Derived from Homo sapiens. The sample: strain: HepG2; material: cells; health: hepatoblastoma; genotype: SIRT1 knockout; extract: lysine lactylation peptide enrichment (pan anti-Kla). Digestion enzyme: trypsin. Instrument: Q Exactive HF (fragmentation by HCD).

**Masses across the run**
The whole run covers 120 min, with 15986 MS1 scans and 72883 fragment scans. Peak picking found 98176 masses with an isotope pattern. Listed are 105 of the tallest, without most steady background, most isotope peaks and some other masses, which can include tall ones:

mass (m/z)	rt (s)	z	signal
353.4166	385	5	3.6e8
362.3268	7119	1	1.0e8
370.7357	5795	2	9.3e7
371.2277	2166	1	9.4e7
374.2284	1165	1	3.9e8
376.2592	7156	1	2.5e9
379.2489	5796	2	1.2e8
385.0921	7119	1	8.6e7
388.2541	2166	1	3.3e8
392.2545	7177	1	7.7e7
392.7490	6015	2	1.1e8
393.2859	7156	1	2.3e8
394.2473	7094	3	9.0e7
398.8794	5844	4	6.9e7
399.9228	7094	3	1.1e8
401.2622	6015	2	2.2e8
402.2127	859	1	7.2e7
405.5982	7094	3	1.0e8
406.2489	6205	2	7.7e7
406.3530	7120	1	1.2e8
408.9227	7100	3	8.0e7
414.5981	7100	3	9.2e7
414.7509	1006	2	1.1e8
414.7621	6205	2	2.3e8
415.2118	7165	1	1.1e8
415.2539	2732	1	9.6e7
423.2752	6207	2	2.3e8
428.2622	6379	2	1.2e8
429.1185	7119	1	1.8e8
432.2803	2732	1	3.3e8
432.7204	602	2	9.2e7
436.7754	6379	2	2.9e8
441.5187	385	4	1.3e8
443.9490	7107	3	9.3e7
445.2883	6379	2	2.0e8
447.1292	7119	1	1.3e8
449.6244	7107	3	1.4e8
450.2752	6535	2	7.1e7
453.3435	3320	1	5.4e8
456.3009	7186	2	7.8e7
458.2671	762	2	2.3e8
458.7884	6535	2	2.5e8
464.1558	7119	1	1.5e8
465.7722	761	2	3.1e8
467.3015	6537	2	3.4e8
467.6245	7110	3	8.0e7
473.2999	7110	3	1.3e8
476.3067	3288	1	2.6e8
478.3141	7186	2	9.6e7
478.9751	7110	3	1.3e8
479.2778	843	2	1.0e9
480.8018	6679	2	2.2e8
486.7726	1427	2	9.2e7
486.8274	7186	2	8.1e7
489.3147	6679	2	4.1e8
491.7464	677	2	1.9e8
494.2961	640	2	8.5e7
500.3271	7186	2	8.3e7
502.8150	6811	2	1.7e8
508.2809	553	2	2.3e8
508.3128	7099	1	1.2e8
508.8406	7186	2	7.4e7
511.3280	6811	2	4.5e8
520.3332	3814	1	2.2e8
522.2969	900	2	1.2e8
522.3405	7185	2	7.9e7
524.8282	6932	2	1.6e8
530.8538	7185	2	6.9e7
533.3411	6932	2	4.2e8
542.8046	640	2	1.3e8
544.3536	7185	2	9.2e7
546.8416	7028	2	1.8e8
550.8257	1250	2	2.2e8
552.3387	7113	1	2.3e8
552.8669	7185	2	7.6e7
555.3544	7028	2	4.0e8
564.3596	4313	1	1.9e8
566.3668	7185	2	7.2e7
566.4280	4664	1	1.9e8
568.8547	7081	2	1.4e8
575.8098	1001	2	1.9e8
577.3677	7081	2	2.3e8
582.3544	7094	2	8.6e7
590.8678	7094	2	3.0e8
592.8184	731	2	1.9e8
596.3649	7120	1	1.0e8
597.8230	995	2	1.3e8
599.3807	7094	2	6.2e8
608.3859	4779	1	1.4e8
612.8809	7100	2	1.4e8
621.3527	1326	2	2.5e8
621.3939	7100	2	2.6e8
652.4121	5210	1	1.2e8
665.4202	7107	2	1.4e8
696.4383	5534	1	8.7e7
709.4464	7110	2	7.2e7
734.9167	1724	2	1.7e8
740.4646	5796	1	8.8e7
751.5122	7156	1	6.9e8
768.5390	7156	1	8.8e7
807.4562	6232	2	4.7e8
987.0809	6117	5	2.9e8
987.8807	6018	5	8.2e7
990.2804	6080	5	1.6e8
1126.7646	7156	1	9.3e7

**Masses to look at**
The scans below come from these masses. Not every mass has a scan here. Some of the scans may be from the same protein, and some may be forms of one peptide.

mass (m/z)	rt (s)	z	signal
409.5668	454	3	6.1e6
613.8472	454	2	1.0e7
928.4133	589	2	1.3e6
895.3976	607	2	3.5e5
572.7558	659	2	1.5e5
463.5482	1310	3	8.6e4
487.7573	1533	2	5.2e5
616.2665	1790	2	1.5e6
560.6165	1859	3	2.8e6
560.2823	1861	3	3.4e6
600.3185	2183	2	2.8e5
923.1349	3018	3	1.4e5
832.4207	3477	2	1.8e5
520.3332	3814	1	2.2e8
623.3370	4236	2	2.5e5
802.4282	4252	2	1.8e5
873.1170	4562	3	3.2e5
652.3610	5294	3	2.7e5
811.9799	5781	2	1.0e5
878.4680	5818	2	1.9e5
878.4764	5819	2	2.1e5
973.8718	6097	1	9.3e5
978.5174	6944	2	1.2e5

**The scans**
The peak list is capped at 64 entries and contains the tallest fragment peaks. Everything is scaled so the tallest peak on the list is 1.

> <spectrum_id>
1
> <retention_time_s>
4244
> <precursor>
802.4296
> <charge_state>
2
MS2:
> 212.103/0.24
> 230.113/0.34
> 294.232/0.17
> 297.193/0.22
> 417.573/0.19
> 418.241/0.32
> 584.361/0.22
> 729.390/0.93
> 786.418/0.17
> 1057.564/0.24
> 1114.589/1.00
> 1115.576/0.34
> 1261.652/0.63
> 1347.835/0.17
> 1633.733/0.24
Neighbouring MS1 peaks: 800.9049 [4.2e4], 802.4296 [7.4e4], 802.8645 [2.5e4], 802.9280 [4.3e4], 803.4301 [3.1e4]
Peak identities:
ion	m/z
b3-18	212.10
b3	230.11
y4	418.24
y7	729.39
y10	1057.56
y11	1114.59
y12	1261.65
Leading candidate: AASIFGGAK[Lactyl]PVDTAAR
Conf.: possible
Other possibilities: none
Source protein: Eukaryotic translation initiation factor 4B (EIF4B, P23588), if the peptide is right

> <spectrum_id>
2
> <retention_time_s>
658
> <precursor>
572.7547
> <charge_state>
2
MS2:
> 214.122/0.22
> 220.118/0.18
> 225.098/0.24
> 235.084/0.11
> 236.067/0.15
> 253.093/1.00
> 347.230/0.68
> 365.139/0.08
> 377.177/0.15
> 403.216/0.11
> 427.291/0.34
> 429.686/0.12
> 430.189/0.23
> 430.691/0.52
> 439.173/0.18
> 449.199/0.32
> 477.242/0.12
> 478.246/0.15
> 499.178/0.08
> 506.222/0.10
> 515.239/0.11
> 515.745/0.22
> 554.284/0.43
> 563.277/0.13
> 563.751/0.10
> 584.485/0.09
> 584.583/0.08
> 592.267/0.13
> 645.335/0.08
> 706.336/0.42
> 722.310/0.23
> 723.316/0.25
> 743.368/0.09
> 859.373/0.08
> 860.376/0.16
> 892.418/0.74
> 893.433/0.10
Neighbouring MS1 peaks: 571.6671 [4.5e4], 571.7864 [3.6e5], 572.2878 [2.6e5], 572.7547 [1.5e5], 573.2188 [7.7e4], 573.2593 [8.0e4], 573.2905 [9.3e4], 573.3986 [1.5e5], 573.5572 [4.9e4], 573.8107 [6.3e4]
Peak identities:
ion	m/z
a2	225.10
b2-18	235.08
b2	253.09
y3	377.18
b3	439.17
y4	506.22
y7^2	515.24
p-18^2	563.75
y5	706.34
y6	892.42
Leading candidate: DHWK[Lactyl]ESDR
Conf.: probable
Other possibilities: none
Source protein: Eukaryotic translation initiation factor 4B (EIF4B, P23588)

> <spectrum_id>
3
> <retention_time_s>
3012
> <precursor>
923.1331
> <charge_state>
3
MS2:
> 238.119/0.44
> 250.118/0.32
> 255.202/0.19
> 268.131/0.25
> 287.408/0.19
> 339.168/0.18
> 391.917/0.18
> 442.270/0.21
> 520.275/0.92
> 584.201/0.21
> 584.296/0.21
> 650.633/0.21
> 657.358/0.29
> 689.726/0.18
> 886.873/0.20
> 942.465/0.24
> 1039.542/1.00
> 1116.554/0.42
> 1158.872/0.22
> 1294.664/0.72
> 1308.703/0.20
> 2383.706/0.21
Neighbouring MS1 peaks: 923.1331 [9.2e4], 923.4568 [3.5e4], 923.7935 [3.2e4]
Peak identities:
ion	m/z
b3	442.27
y11^2	520.28
y7	657.36
y11	1039.54
b10	1116.55
y14	1294.66
Leading candidate: LQK[Lactyl]AQTSTDAPTSAPSAPPSTPTPSAGK picked at isotope +1
Conf.: possible
Other possibilities: none
Source protein: SURP and G-patch domain-containing protein 1 (SUGP1, Q8IWZ8), if the peptide is right

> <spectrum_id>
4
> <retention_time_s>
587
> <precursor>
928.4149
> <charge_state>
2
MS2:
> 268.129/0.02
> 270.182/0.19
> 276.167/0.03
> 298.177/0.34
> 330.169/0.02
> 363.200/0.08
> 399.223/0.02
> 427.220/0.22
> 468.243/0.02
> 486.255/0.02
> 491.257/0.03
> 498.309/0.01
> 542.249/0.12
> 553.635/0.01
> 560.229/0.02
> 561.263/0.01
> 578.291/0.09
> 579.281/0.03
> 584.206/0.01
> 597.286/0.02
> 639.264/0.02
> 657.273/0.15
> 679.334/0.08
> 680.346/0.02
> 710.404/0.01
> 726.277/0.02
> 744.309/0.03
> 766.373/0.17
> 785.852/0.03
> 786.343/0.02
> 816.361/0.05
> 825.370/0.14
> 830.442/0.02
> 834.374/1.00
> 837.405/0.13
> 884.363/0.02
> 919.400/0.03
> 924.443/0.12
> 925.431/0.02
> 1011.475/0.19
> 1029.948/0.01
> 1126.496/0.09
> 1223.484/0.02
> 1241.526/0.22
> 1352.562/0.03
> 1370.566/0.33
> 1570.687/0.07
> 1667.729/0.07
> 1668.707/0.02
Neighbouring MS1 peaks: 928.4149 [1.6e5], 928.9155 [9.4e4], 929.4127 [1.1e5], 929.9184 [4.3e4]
Peak identities:
ion	m/z
b3-18	268.13
internal-PK[Lactyl]-28	270.18
y2	276.17
internal-PK[Lactyl]	298.18
internal-K[Lactyl]E	330.17
y3	363.20
internal-TPK[Lactyl]	399.22
internal-PK[Lactyl]E	427.22
b4-18	468.24
b4	486.26
y4	491.26
internal-PK[Lactyl]ED	542.25
y5-17	561.26
y5	578.29
b5-18	597.29
internal-PK[Lactyl]EDD	657.27
y6	679.33
internal-PK[Lactyl]EDDS	744.31
y7	766.37
y14^2	785.85
y15-18^2	825.37
y15^2	834.37
y8	837.41
p-18^2	919.40
y9	924.44
y10	1011.48
y11	1126.50
y12	1241.53
y13-18	1352.56
y13	1370.57
y14	1570.69
y15	1667.73
Leading candidate: STPK[Lactyl]EDDSSASTSQSTR
Conf.: likely
Other possibilities: none
Source protein: Eukaryotic translation initiation factor 4B (EIF4B, P23588), if the peptide is right

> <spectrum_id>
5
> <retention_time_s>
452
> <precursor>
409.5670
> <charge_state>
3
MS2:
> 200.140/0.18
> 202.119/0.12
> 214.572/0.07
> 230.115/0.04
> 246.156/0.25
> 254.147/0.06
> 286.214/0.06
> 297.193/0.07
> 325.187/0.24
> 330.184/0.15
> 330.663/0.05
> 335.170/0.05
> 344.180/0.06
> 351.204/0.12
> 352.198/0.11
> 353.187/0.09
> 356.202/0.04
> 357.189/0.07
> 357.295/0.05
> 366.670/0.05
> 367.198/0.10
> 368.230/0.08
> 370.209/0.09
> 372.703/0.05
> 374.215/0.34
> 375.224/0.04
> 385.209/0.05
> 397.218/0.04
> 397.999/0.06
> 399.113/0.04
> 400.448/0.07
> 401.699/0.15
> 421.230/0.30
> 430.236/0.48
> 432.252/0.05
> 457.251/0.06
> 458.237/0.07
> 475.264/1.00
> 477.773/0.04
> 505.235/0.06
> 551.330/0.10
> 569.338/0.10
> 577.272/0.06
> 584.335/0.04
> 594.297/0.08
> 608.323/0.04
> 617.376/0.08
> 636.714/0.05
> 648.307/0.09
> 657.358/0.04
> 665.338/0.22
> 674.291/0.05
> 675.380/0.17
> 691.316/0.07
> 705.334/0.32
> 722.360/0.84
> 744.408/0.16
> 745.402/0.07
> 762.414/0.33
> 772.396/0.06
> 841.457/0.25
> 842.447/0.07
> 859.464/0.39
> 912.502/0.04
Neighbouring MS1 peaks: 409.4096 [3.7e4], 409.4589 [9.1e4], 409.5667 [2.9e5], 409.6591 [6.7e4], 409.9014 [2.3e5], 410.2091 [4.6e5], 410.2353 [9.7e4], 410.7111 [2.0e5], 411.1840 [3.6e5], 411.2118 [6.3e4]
Peak identities:
ion	m/z
b2	200.14
internal-TQ-28	202.12
internal-TQ	230.12
y2	246.16
b3	297.19
b4-17	351.20
y3-18	356.20
y3-17	357.19
internal-PSK[Lactyl]-18	367.20
b4	368.23
y6-18^2	372.70
y3	374.22
internal-PSK[Lactyl]	385.21
y7-18^2	421.23
y7^2	430.24
y4-18	457.25
y4-17	458.24
y4	475.26
y5	675.38
y6-18	744.41
y6	762.41
y7-18	841.46
y7-17	842.45
y7	859.46
Leading candidate: AKPAPSK[Lactyl]TQAR
Conf.: probable
Other possibilities: none
Source protein: Activator of 90 kDa heat shock protein ATPase homolog 1 (AHSA1, O95433)

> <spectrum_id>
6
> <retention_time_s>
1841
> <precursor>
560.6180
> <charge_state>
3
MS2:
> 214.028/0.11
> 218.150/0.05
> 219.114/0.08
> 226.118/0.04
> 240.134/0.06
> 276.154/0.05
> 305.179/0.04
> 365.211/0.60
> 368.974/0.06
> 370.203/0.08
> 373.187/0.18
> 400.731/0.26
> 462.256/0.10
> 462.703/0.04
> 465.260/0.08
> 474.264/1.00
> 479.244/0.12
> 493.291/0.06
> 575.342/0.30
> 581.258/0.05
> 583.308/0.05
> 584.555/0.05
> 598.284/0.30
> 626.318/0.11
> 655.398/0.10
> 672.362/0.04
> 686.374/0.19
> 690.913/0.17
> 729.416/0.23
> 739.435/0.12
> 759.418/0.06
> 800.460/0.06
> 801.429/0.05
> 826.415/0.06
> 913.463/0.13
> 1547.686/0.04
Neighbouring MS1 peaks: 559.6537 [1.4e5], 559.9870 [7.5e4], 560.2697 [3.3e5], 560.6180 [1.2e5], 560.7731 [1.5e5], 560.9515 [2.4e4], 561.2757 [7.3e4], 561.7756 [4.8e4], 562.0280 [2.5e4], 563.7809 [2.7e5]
Peak identities:
ion	m/z
y3	305.18
y5	479.24
b5-17	581.26
b5	598.28
y6	626.32
y7	826.42
y8	913.46
Leading candidate: KPEENPASK[Lactyl]FSSASK picked at isotope +1
Conf.: possible
Other possibilities: none
Source protein: Eukaryotic translation initiation factor 4B (EIF4B, P23588), if the peptide is right

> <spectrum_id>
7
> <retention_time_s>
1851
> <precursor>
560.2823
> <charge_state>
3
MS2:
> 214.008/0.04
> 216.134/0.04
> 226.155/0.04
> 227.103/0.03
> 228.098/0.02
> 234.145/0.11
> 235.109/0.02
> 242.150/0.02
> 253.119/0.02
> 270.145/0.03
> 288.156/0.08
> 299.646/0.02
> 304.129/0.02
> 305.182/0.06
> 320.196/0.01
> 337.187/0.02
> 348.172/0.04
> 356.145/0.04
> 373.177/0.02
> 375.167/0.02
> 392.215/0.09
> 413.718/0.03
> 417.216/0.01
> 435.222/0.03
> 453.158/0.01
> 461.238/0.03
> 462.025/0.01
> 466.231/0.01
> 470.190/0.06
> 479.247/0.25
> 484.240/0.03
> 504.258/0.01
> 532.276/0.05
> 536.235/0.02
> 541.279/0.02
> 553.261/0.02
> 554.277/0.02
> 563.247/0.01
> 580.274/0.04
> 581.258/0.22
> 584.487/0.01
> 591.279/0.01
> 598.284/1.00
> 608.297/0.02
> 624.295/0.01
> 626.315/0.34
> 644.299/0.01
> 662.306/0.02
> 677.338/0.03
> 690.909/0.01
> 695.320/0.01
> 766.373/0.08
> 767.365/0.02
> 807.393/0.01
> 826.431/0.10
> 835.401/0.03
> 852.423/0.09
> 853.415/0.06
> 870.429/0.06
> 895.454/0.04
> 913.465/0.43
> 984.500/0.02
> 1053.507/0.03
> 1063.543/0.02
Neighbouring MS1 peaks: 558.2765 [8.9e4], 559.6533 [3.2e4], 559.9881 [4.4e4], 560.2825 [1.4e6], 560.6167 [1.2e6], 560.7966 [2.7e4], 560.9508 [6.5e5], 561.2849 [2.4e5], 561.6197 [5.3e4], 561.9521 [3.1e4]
Peak identities:
ion	m/z
y2-18	216.13
b2	226.16
internal-PE	227.10
y2	234.15
internal-FS	235.11
y3-17	288.16
b5^2	299.65
y3	305.18
b3-18	337.19
b6^2	348.17
internal-PEE	356.15
y4	392.22
y7^2	413.72
internal-SK[Lactyl]F-18	417.22
internal-SK[Lactyl]F	435.22
y5-18	461.24
b4-18	466.23
internal-PEEN	470.19
y5	479.25
b4	484.24
y10-18^2	532.28
y10^2	541.28
p-18^3	554.28
b5-18	580.27
b5-17	581.26
b5	598.28
y6	626.32
b7	766.37
y14-17^2	767.37
y7	826.43
b8-18	835.40
y8-18	895.45
y8	913.47
y9	984.50
y10-18	1063.54
Leading candidate: KPEENPASK[Lactyl]FSSASK
Conf.: likely
Other possibilities: none
Source protein: Eukaryotic translation initiation factor 4B (EIF4B, P23588), if the peptide is right

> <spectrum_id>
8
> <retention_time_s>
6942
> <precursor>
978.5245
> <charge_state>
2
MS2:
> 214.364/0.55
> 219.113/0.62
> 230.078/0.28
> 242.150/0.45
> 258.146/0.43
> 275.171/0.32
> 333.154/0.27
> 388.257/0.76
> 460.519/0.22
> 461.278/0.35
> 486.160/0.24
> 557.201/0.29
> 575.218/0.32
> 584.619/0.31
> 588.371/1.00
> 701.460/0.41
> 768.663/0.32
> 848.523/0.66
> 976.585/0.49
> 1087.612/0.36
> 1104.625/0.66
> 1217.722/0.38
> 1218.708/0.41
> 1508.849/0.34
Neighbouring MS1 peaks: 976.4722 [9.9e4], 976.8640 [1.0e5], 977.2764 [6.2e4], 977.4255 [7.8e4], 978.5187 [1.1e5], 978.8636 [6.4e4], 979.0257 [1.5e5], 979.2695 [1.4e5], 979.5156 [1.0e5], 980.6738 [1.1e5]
Peak identities:
ion	m/z
b2	219.11
internal-ND	230.08
internal-LQ	242.15
y2-17	258.15
y2	275.17
b3	333.15
y3	388.26
internal-FLK[Lactyl]	461.28
b6-17	575.22
y4	588.37
y5	701.46
y6	848.52
y7	976.59
y8-17	1087.61
y8	1104.63
y9	1217.72
y12	1508.85
Leading candidate: FANDGSFLQQFLK[Lactyl]LQK
Conf.: likely
Other possibilities: none
Source protein: SURP and G-patch domain-containing protein 1 (SUGP1, Q8IWZ8), if the peptide is right

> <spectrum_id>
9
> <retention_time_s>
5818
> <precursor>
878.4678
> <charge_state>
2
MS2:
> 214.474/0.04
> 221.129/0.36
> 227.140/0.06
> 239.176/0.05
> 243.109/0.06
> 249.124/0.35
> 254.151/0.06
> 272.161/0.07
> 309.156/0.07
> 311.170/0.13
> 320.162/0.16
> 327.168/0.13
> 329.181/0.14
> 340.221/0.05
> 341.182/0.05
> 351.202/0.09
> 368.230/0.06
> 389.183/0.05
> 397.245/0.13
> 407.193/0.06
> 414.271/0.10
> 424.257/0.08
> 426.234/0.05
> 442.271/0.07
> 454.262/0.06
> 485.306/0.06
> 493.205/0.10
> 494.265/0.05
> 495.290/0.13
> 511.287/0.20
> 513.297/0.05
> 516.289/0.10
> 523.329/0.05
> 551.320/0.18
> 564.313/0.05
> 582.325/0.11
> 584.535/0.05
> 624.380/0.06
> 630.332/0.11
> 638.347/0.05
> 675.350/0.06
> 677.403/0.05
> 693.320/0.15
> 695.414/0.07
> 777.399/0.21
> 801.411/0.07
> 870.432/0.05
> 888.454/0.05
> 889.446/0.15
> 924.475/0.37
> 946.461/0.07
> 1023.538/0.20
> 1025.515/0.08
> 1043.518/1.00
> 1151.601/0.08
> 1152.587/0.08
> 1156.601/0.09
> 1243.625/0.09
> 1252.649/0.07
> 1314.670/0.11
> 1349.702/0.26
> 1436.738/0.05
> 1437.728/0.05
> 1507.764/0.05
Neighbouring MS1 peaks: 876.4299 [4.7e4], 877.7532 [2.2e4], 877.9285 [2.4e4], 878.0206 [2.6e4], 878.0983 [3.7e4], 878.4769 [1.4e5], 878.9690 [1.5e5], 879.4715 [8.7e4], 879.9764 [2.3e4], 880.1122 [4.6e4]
Peak identities:
ion	m/z
y2	243.11
b3-18	254.15
b3	272.16
b4-18	311.17
b4	329.18
internal-PGPV	351.20
internal-PVK[Lactyl]	397.25
a5	414.27
b5-18	424.26
b5	442.27
a6	485.31
y4	493.21
b6-18	495.29
b6	513.30
internal-PGPVK[Lactyl]	551.32
b7-18	582.33
internal-PGPVK[Lactyl]S	638.35
y5	693.32
b8-18	695.41
y7	889.45
y8	946.46
y9-18	1025.52
y9	1043.52
y10	1156.60
y11	1243.63
y12	1314.67
Leading candidate: TGLGLASLPGPVK[Lactyl]SYSH
Conf.: probable
Other possibilities: none
Source protein: SURP and G-patch domain-containing protein 1 (SUGP1, Q8IWZ8)

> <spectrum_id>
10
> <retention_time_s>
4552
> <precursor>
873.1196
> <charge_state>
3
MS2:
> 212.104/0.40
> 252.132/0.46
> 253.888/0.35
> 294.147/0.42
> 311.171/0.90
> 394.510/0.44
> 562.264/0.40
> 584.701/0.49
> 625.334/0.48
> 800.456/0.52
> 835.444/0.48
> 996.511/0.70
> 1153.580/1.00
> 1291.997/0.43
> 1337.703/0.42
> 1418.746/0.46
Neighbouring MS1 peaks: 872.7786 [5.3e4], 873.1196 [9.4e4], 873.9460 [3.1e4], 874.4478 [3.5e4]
Peak identities:
ion	m/z
b2	212.10
b3-17	294.15
b3	311.17
b5	625.33
y7	800.46
y20^2	996.51
y22^2	1153.58
Leading candidate: NPVNK[Lactyl]GTTTVDGAGFGIDRPAELSK picked at isotope +1
Conf.: possible
Other possibilities: none
Source protein: SURP and G-patch domain-containing protein 1 (SUGP1, Q8IWZ8), if the peptide is right

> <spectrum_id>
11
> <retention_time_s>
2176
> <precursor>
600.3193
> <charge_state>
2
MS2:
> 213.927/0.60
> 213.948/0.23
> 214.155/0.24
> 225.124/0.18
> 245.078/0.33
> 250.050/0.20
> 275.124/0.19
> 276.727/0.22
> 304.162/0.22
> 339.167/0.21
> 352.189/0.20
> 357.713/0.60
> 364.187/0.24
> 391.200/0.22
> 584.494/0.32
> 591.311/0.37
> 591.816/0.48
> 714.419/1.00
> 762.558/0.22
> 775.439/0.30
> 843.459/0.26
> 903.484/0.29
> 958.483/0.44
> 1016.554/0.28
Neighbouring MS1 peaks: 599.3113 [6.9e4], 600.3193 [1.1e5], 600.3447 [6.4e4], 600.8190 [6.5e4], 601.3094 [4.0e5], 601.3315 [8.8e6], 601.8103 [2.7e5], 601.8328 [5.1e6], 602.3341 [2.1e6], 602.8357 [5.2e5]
Peak identities:
ion	m/z
a2	214.16
b2-17	225.12
internal-DE	245.08
y2	304.16
b3-18	339.17
y5^2	357.71
p-18^2	591.31
p-18^2 iso1	591.82
y5	714.42
y6	843.46
y7	958.48
Leading candidate: QLDEPK[Lactyl]LER
Conf.: probable
Other possibilities: none
Source protein: Eukaryotic translation initiation factor 4B (EIF4B, P23588)

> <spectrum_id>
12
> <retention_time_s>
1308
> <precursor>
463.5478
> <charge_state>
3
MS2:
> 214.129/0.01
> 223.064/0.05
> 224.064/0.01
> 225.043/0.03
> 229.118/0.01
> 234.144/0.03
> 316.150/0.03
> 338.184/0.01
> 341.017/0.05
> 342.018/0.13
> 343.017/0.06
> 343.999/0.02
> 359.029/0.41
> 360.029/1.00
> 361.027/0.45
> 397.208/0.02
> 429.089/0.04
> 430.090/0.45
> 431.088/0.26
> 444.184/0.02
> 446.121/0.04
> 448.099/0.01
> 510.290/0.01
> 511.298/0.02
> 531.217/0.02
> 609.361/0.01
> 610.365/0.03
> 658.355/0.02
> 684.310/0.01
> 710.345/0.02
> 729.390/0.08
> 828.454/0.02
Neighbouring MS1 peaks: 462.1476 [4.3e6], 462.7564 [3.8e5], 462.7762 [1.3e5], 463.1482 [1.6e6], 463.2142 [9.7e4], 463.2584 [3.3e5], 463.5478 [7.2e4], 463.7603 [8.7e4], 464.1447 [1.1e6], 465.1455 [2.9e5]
Peak identities:
ion	m/z
b2	214.13
y2	338.18
b4	444.18
b5	531.22
y5	710.35
Leading candidate: RGDDSFGDK[Lactyl]YR picked at isotope +1
Conf.: possible
Other possibilities: none
Source protein: Eukaryotic translation initiation factor 4B (EIF4B, P23588), if the peptide is right

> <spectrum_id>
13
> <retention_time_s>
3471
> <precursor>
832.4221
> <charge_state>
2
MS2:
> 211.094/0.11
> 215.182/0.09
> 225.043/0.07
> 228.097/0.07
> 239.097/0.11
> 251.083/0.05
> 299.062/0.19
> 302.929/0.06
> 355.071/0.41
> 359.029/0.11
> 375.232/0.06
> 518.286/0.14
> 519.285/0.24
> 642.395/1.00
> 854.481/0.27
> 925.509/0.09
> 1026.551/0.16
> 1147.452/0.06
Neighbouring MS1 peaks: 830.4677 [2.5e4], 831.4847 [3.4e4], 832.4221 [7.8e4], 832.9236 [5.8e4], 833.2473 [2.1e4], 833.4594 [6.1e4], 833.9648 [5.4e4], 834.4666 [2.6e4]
Peak identities:
ion	m/z
b3-18	228.10
y2	375.23
y5	642.40
y7	854.48
y8	925.51
y9	1026.55
Leading candidate: ASSTGSFTAPDPGLK[Lactyl]R
Conf.: possible
Other possibilities: none
Source protein: SURP and G-patch domain-containing protein 1 (SUGP1, Q8IWZ8), if the peptide is right

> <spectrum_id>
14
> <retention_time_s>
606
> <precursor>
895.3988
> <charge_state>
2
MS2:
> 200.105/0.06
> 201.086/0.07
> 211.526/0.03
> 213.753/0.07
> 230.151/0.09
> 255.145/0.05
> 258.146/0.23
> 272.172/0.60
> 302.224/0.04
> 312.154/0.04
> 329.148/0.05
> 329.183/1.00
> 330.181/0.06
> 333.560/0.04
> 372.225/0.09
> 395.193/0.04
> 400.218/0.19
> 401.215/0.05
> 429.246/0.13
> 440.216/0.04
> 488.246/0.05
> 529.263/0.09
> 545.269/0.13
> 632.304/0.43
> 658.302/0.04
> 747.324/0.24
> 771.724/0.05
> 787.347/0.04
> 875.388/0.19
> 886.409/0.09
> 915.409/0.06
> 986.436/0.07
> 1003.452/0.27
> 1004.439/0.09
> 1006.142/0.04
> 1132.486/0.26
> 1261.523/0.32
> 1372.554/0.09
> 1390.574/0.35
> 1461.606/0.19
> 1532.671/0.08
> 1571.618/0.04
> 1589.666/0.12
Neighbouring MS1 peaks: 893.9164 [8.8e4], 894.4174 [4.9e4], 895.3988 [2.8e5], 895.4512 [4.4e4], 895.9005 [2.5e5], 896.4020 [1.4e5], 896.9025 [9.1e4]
Peak identities:
ion	m/z
internal-GAA	200.11
internal-AE	201.09
a2	230.15
y2-17	255.15
b2	258.15
y2	272.17
b3-17	312.15
internal-GAAE	329.15
b3	329.18
a4	372.23
b4	400.22
y3	401.22
y4	488.25
b5	529.26
y5	545.27
y6	632.30
b6	658.30
y7	747.32
b7	787.35
y8	875.39
b8	915.41
y9	1003.45
y10	1132.49
y11	1261.52
b13-17	1372.55
y12	1390.57
y13	1461.61
y15	1589.67
Leading candidate: K[Lactyl]GAAEEEQQDSGSEPR
Conf.: probable
Other possibilities: none
Source protein: Probable ATP-dependent RNA helicase DDX41 (DDX41, Q9UJV9)

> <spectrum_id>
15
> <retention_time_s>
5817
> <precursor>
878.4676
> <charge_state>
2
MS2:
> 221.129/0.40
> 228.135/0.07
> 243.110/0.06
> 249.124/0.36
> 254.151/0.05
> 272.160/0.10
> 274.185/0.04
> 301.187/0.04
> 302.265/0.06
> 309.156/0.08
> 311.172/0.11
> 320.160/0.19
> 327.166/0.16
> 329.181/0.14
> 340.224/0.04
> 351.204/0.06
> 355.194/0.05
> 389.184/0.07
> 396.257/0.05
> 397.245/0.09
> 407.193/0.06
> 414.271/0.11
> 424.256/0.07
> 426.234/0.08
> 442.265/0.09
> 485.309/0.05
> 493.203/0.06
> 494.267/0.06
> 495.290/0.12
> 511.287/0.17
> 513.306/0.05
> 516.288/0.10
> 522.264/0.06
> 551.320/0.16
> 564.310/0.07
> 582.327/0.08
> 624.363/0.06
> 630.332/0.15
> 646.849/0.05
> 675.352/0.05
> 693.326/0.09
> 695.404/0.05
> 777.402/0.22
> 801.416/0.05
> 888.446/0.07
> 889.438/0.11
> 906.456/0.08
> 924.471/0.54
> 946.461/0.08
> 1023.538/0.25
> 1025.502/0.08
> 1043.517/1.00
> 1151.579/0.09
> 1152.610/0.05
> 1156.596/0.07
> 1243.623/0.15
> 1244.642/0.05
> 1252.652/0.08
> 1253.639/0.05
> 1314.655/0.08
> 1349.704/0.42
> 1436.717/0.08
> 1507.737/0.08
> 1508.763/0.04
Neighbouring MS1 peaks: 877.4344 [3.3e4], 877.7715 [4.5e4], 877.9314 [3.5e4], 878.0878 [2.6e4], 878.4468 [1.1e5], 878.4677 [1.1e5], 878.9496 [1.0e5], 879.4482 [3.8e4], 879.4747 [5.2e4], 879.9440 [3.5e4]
Same precursor as scan 9 and at about the same time. Shared peaks include that scan's y4, y5, y7, y8, y9, y10, y11 and y12.
Peak identities:
ion	m/z
internal-GLG	228.14
y2	243.11
b3-18	254.15
b3	272.16
a4	301.19
b4-18	311.17
b4	329.18
internal-PGPV	351.20
internal-SLPG	355.19
internal-PVK[Lactyl]	397.25
a5	414.27
b5-18	424.26
b5	442.27
a6	485.31
y4	493.20
b6-18	495.29
b6	513.31
y9^2	522.26
internal-PGPVK[Lactyl]	551.32
b7-18	582.33
y5	693.33
b8-18	695.40
y7	889.44
y8	946.46
y9-18	1025.50
y9	1043.52
y10	1156.60
y11	1243.62
y12	1314.66
Leading candidate: TGLGLASLPGPVK[Lactyl]SYSH
Conf.: probable
Other possibilities: none
Source protein: SURP and G-patch domain-containing protein 1 (SUGP1, Q8IWZ8)

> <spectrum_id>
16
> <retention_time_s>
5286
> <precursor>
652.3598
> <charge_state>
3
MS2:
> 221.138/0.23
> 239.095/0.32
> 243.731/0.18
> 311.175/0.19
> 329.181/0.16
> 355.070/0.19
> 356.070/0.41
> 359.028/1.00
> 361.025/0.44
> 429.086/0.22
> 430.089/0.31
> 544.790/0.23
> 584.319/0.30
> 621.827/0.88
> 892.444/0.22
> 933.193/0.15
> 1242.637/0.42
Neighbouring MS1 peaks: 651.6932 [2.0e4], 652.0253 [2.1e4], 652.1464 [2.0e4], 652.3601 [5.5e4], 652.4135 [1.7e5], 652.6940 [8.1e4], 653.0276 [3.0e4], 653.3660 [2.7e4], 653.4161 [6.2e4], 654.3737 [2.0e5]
Peak identities:
ion	m/z
b4-18	311.18
b4	329.18
y9^2	544.79
y11^2	621.83
y7	892.44
y11	1242.64
Leading candidate: TGLGLASLPGPVK[Lactyl]SYSHAK
Conf.: unlikely
Other possibilities: none
Source protein: SURP and G-patch domain-containing protein 1 (SUGP1, Q8IWZ8), if the peptide is right

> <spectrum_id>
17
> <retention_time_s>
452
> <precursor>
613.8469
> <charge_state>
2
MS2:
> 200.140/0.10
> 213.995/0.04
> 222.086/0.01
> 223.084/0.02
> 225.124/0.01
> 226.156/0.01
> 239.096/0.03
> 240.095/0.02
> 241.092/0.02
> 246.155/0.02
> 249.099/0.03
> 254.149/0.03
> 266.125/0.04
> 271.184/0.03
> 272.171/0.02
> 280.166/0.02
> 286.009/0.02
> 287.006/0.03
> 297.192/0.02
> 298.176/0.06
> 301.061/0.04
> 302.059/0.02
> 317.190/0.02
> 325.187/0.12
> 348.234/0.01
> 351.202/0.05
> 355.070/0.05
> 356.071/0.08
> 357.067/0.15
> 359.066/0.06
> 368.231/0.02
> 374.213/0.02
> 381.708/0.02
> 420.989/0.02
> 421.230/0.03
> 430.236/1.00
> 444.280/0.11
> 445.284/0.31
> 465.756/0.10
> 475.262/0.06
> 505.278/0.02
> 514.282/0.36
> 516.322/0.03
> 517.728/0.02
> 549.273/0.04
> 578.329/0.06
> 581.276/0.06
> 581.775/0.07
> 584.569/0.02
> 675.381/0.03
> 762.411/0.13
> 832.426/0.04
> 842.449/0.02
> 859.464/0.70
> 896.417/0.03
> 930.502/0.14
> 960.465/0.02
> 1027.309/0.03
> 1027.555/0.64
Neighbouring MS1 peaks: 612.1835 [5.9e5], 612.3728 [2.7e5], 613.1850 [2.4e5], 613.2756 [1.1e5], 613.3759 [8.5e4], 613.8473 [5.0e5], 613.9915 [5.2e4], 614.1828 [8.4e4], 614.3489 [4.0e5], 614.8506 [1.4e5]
The same neutral mass as scan 5, at another charge and at about the same time. Shared peaks include scan 5's b4, y2, y3, y4, y5, y6, y7 and y7^2.
Peak identities:
ion	m/z
b2	200.14
internal-KP	226.16
y2	246.16
b3-17	280.17
b3	297.19
b4-17	351.20
b4	368.23
y3	374.21
y6^2	381.71
y7-18^2	421.23
y7^2	430.24
y8^2	465.76
y4	475.26
y9-18^2	505.28
y9^2	514.28
y10^2	578.33
y5	675.38
y6	762.41
y7	859.46
y8	930.50
y9	1027.56
Leading candidate: AKPAPSK[Lactyl]TQAR
Conf.: probable
Other possibilities: none
Source protein: Activator of 90 kDa heat shock protein ATPase homolog 1 (AHSA1, O95433)

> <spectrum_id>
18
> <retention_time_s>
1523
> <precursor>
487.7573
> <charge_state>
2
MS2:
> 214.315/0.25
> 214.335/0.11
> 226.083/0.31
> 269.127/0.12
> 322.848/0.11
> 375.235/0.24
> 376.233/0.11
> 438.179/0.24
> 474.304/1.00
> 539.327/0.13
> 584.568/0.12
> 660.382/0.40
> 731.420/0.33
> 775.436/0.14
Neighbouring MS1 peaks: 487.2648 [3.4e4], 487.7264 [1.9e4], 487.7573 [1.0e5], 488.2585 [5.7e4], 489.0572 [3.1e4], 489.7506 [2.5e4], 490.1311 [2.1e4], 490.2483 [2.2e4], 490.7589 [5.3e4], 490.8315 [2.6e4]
Peak identities:
ion	m/z
b2-18	226.08
y2	375.24
y3	474.30
y4	660.38
y5	731.42
Leading candidate: ENAWVK[Lactyl]R
Conf.: probable
Other possibilities: none
Source protein: Eukaryotic translation initiation factor 4B (EIF4B, P23588)

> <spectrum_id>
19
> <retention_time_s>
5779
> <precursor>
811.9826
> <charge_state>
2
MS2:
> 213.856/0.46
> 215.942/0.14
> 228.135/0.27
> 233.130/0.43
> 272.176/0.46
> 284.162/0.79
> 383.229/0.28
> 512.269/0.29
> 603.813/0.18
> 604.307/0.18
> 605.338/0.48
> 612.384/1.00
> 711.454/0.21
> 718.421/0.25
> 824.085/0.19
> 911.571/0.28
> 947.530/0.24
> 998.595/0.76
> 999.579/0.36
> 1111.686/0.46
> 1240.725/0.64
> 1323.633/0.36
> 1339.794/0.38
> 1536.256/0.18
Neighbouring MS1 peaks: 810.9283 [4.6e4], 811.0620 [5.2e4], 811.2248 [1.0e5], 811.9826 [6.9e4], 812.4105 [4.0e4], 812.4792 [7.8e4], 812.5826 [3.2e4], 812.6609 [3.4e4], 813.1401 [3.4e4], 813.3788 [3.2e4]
Peak identities:
ion	m/z
internal-VQ	228.14
b3	284.16
b4	383.23
b5	512.27
y5	612.38
y6	711.45
y7	911.57
y8	998.60
y9	1111.69
y10	1240.73
y11	1339.79
Leading candidate: SPVVELSK[Lactyl]VPLVQR
Conf.: likely
Other possibilities: none
Source protein: Beta-adrenergic receptor kinase 1 (GRK2, P25098), if the peptide is right

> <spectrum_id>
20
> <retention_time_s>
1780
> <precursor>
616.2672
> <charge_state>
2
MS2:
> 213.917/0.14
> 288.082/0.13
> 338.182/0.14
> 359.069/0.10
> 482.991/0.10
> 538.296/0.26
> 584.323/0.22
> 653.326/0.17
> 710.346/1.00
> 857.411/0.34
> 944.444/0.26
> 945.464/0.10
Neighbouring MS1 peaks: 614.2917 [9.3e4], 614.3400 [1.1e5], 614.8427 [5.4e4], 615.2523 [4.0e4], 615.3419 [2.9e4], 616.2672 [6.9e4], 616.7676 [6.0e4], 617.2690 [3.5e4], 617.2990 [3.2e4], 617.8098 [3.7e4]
Peak identities:
ion	m/z
b3	288.08
y2	338.18
y3	538.30
y4	653.33
y5	710.35
y6	857.41
y7	944.44
Leading candidate: GDDSFGDK[Lactyl]YR
Conf.: likely
Other possibilities: none
Source protein: Eukaryotic translation initiation factor 4B (EIF4B, P23588), if the peptide is right

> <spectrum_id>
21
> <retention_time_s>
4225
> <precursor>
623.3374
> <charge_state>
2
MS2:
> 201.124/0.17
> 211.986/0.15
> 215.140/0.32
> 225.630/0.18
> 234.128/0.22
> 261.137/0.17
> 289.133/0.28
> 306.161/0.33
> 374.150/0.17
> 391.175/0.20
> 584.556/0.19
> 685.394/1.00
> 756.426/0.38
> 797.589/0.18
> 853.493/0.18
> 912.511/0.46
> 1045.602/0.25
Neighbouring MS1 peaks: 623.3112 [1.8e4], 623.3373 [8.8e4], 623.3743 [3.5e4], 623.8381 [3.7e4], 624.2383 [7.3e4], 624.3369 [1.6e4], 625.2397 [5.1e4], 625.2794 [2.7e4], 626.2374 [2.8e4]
Peak identities:
ion	m/z
a2	306.16
b3	391.18
y6	685.39
y7	756.43
y9	912.51
Leading candidate: WFGVAPPK[Lactyl]SGK
Conf.: unlikely
Other possibilities: WFGVAPPKSGK[Lactyl] (unlikely)
Positional isomers that this scan does not fully resolve.
Source protein: SURP and G-patch domain-containing protein 1 (SUGP1, Q8IWZ8), if the peptide is right

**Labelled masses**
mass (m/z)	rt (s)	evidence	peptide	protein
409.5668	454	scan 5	AKPAPSK[Lactyl]TQAR	AHSA1
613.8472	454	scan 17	AKPAPSK[Lactyl]TQAR	AHSA1
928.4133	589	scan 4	STPK[Lactyl]EDDSSASTSQSTR (uncertain)	EIF4B, if the peptide is right
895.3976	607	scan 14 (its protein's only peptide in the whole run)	K[Lactyl]GAAEEEQQDSGSEPR	DDX41 (rests on one peptide)
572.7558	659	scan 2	DHWK[Lactyl]ESDR	EIF4B
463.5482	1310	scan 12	RGDDSFGDK[Lactyl]YR picked at isotope +1 (only a guess)	EIF4B, if the peptide is right
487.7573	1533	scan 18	ENAWVK[Lactyl]R	EIF4B
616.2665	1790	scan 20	GDDSFGDK[Lactyl]YR (uncertain)	EIF4B, if the peptide is right
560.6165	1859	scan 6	KPEENPASK[Lactyl]FSSASK picked at isotope +1 (only a guess)	EIF4B, if the peptide is right
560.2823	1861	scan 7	KPEENPASK[Lactyl]FSSASK (uncertain)	EIF4B, if the peptide is right
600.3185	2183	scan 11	QLDEPK[Lactyl]LER	EIF4B
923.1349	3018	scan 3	LQK[Lactyl]AQTSTDAPTSAPSAPPSTPTPSAGK picked at isotope +1 (only a guess)	SUGP1, if the peptide is right
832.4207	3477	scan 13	ASSTGSFTAPDPGLK[Lactyl]R (only a guess)	SUGP1, if the peptide is right
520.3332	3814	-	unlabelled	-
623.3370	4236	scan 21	WFGVAPPK[Lactyl]SGK (only a guess)	SUGP1, if the peptide is right
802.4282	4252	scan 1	AASIFGGAK[Lactyl]PVDTAAR (only a guess)	EIF4B, if the peptide is right
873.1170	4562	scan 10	NPVNK[Lactyl]GTTTVDGAGFGIDRPAELSK picked at isotope +1 (only a guess)	SUGP1, if the peptide is right
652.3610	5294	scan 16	TGLGLASLPGPVK[Lactyl]SYSHAK (only a guess)	SUGP1, if the peptide is right
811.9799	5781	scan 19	SPVVELSK[Lactyl]VPLVQR (uncertain)	GRK2, if the peptide is right
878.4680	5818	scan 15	TGLGLASLPGPVK[Lactyl]SYSH	SUGP1
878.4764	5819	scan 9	TGLGLASLPGPVK[Lactyl]SYSH	SUGP1
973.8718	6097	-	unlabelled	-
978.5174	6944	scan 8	FANDGSFLQQFLK[Lactyl]LQK (uncertain)	SUGP1, if the peptide is right

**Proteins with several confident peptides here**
- Scans 2, 11 and 18: 3 peptides of Eukaryotic translation initiation factor 4B (EIF4B, P23588). These scans cover residues 390-398, 481-487 and 554-561 of its 611 residues. Scans 1, 4, 6, 7, 12 and 20 may belong here too.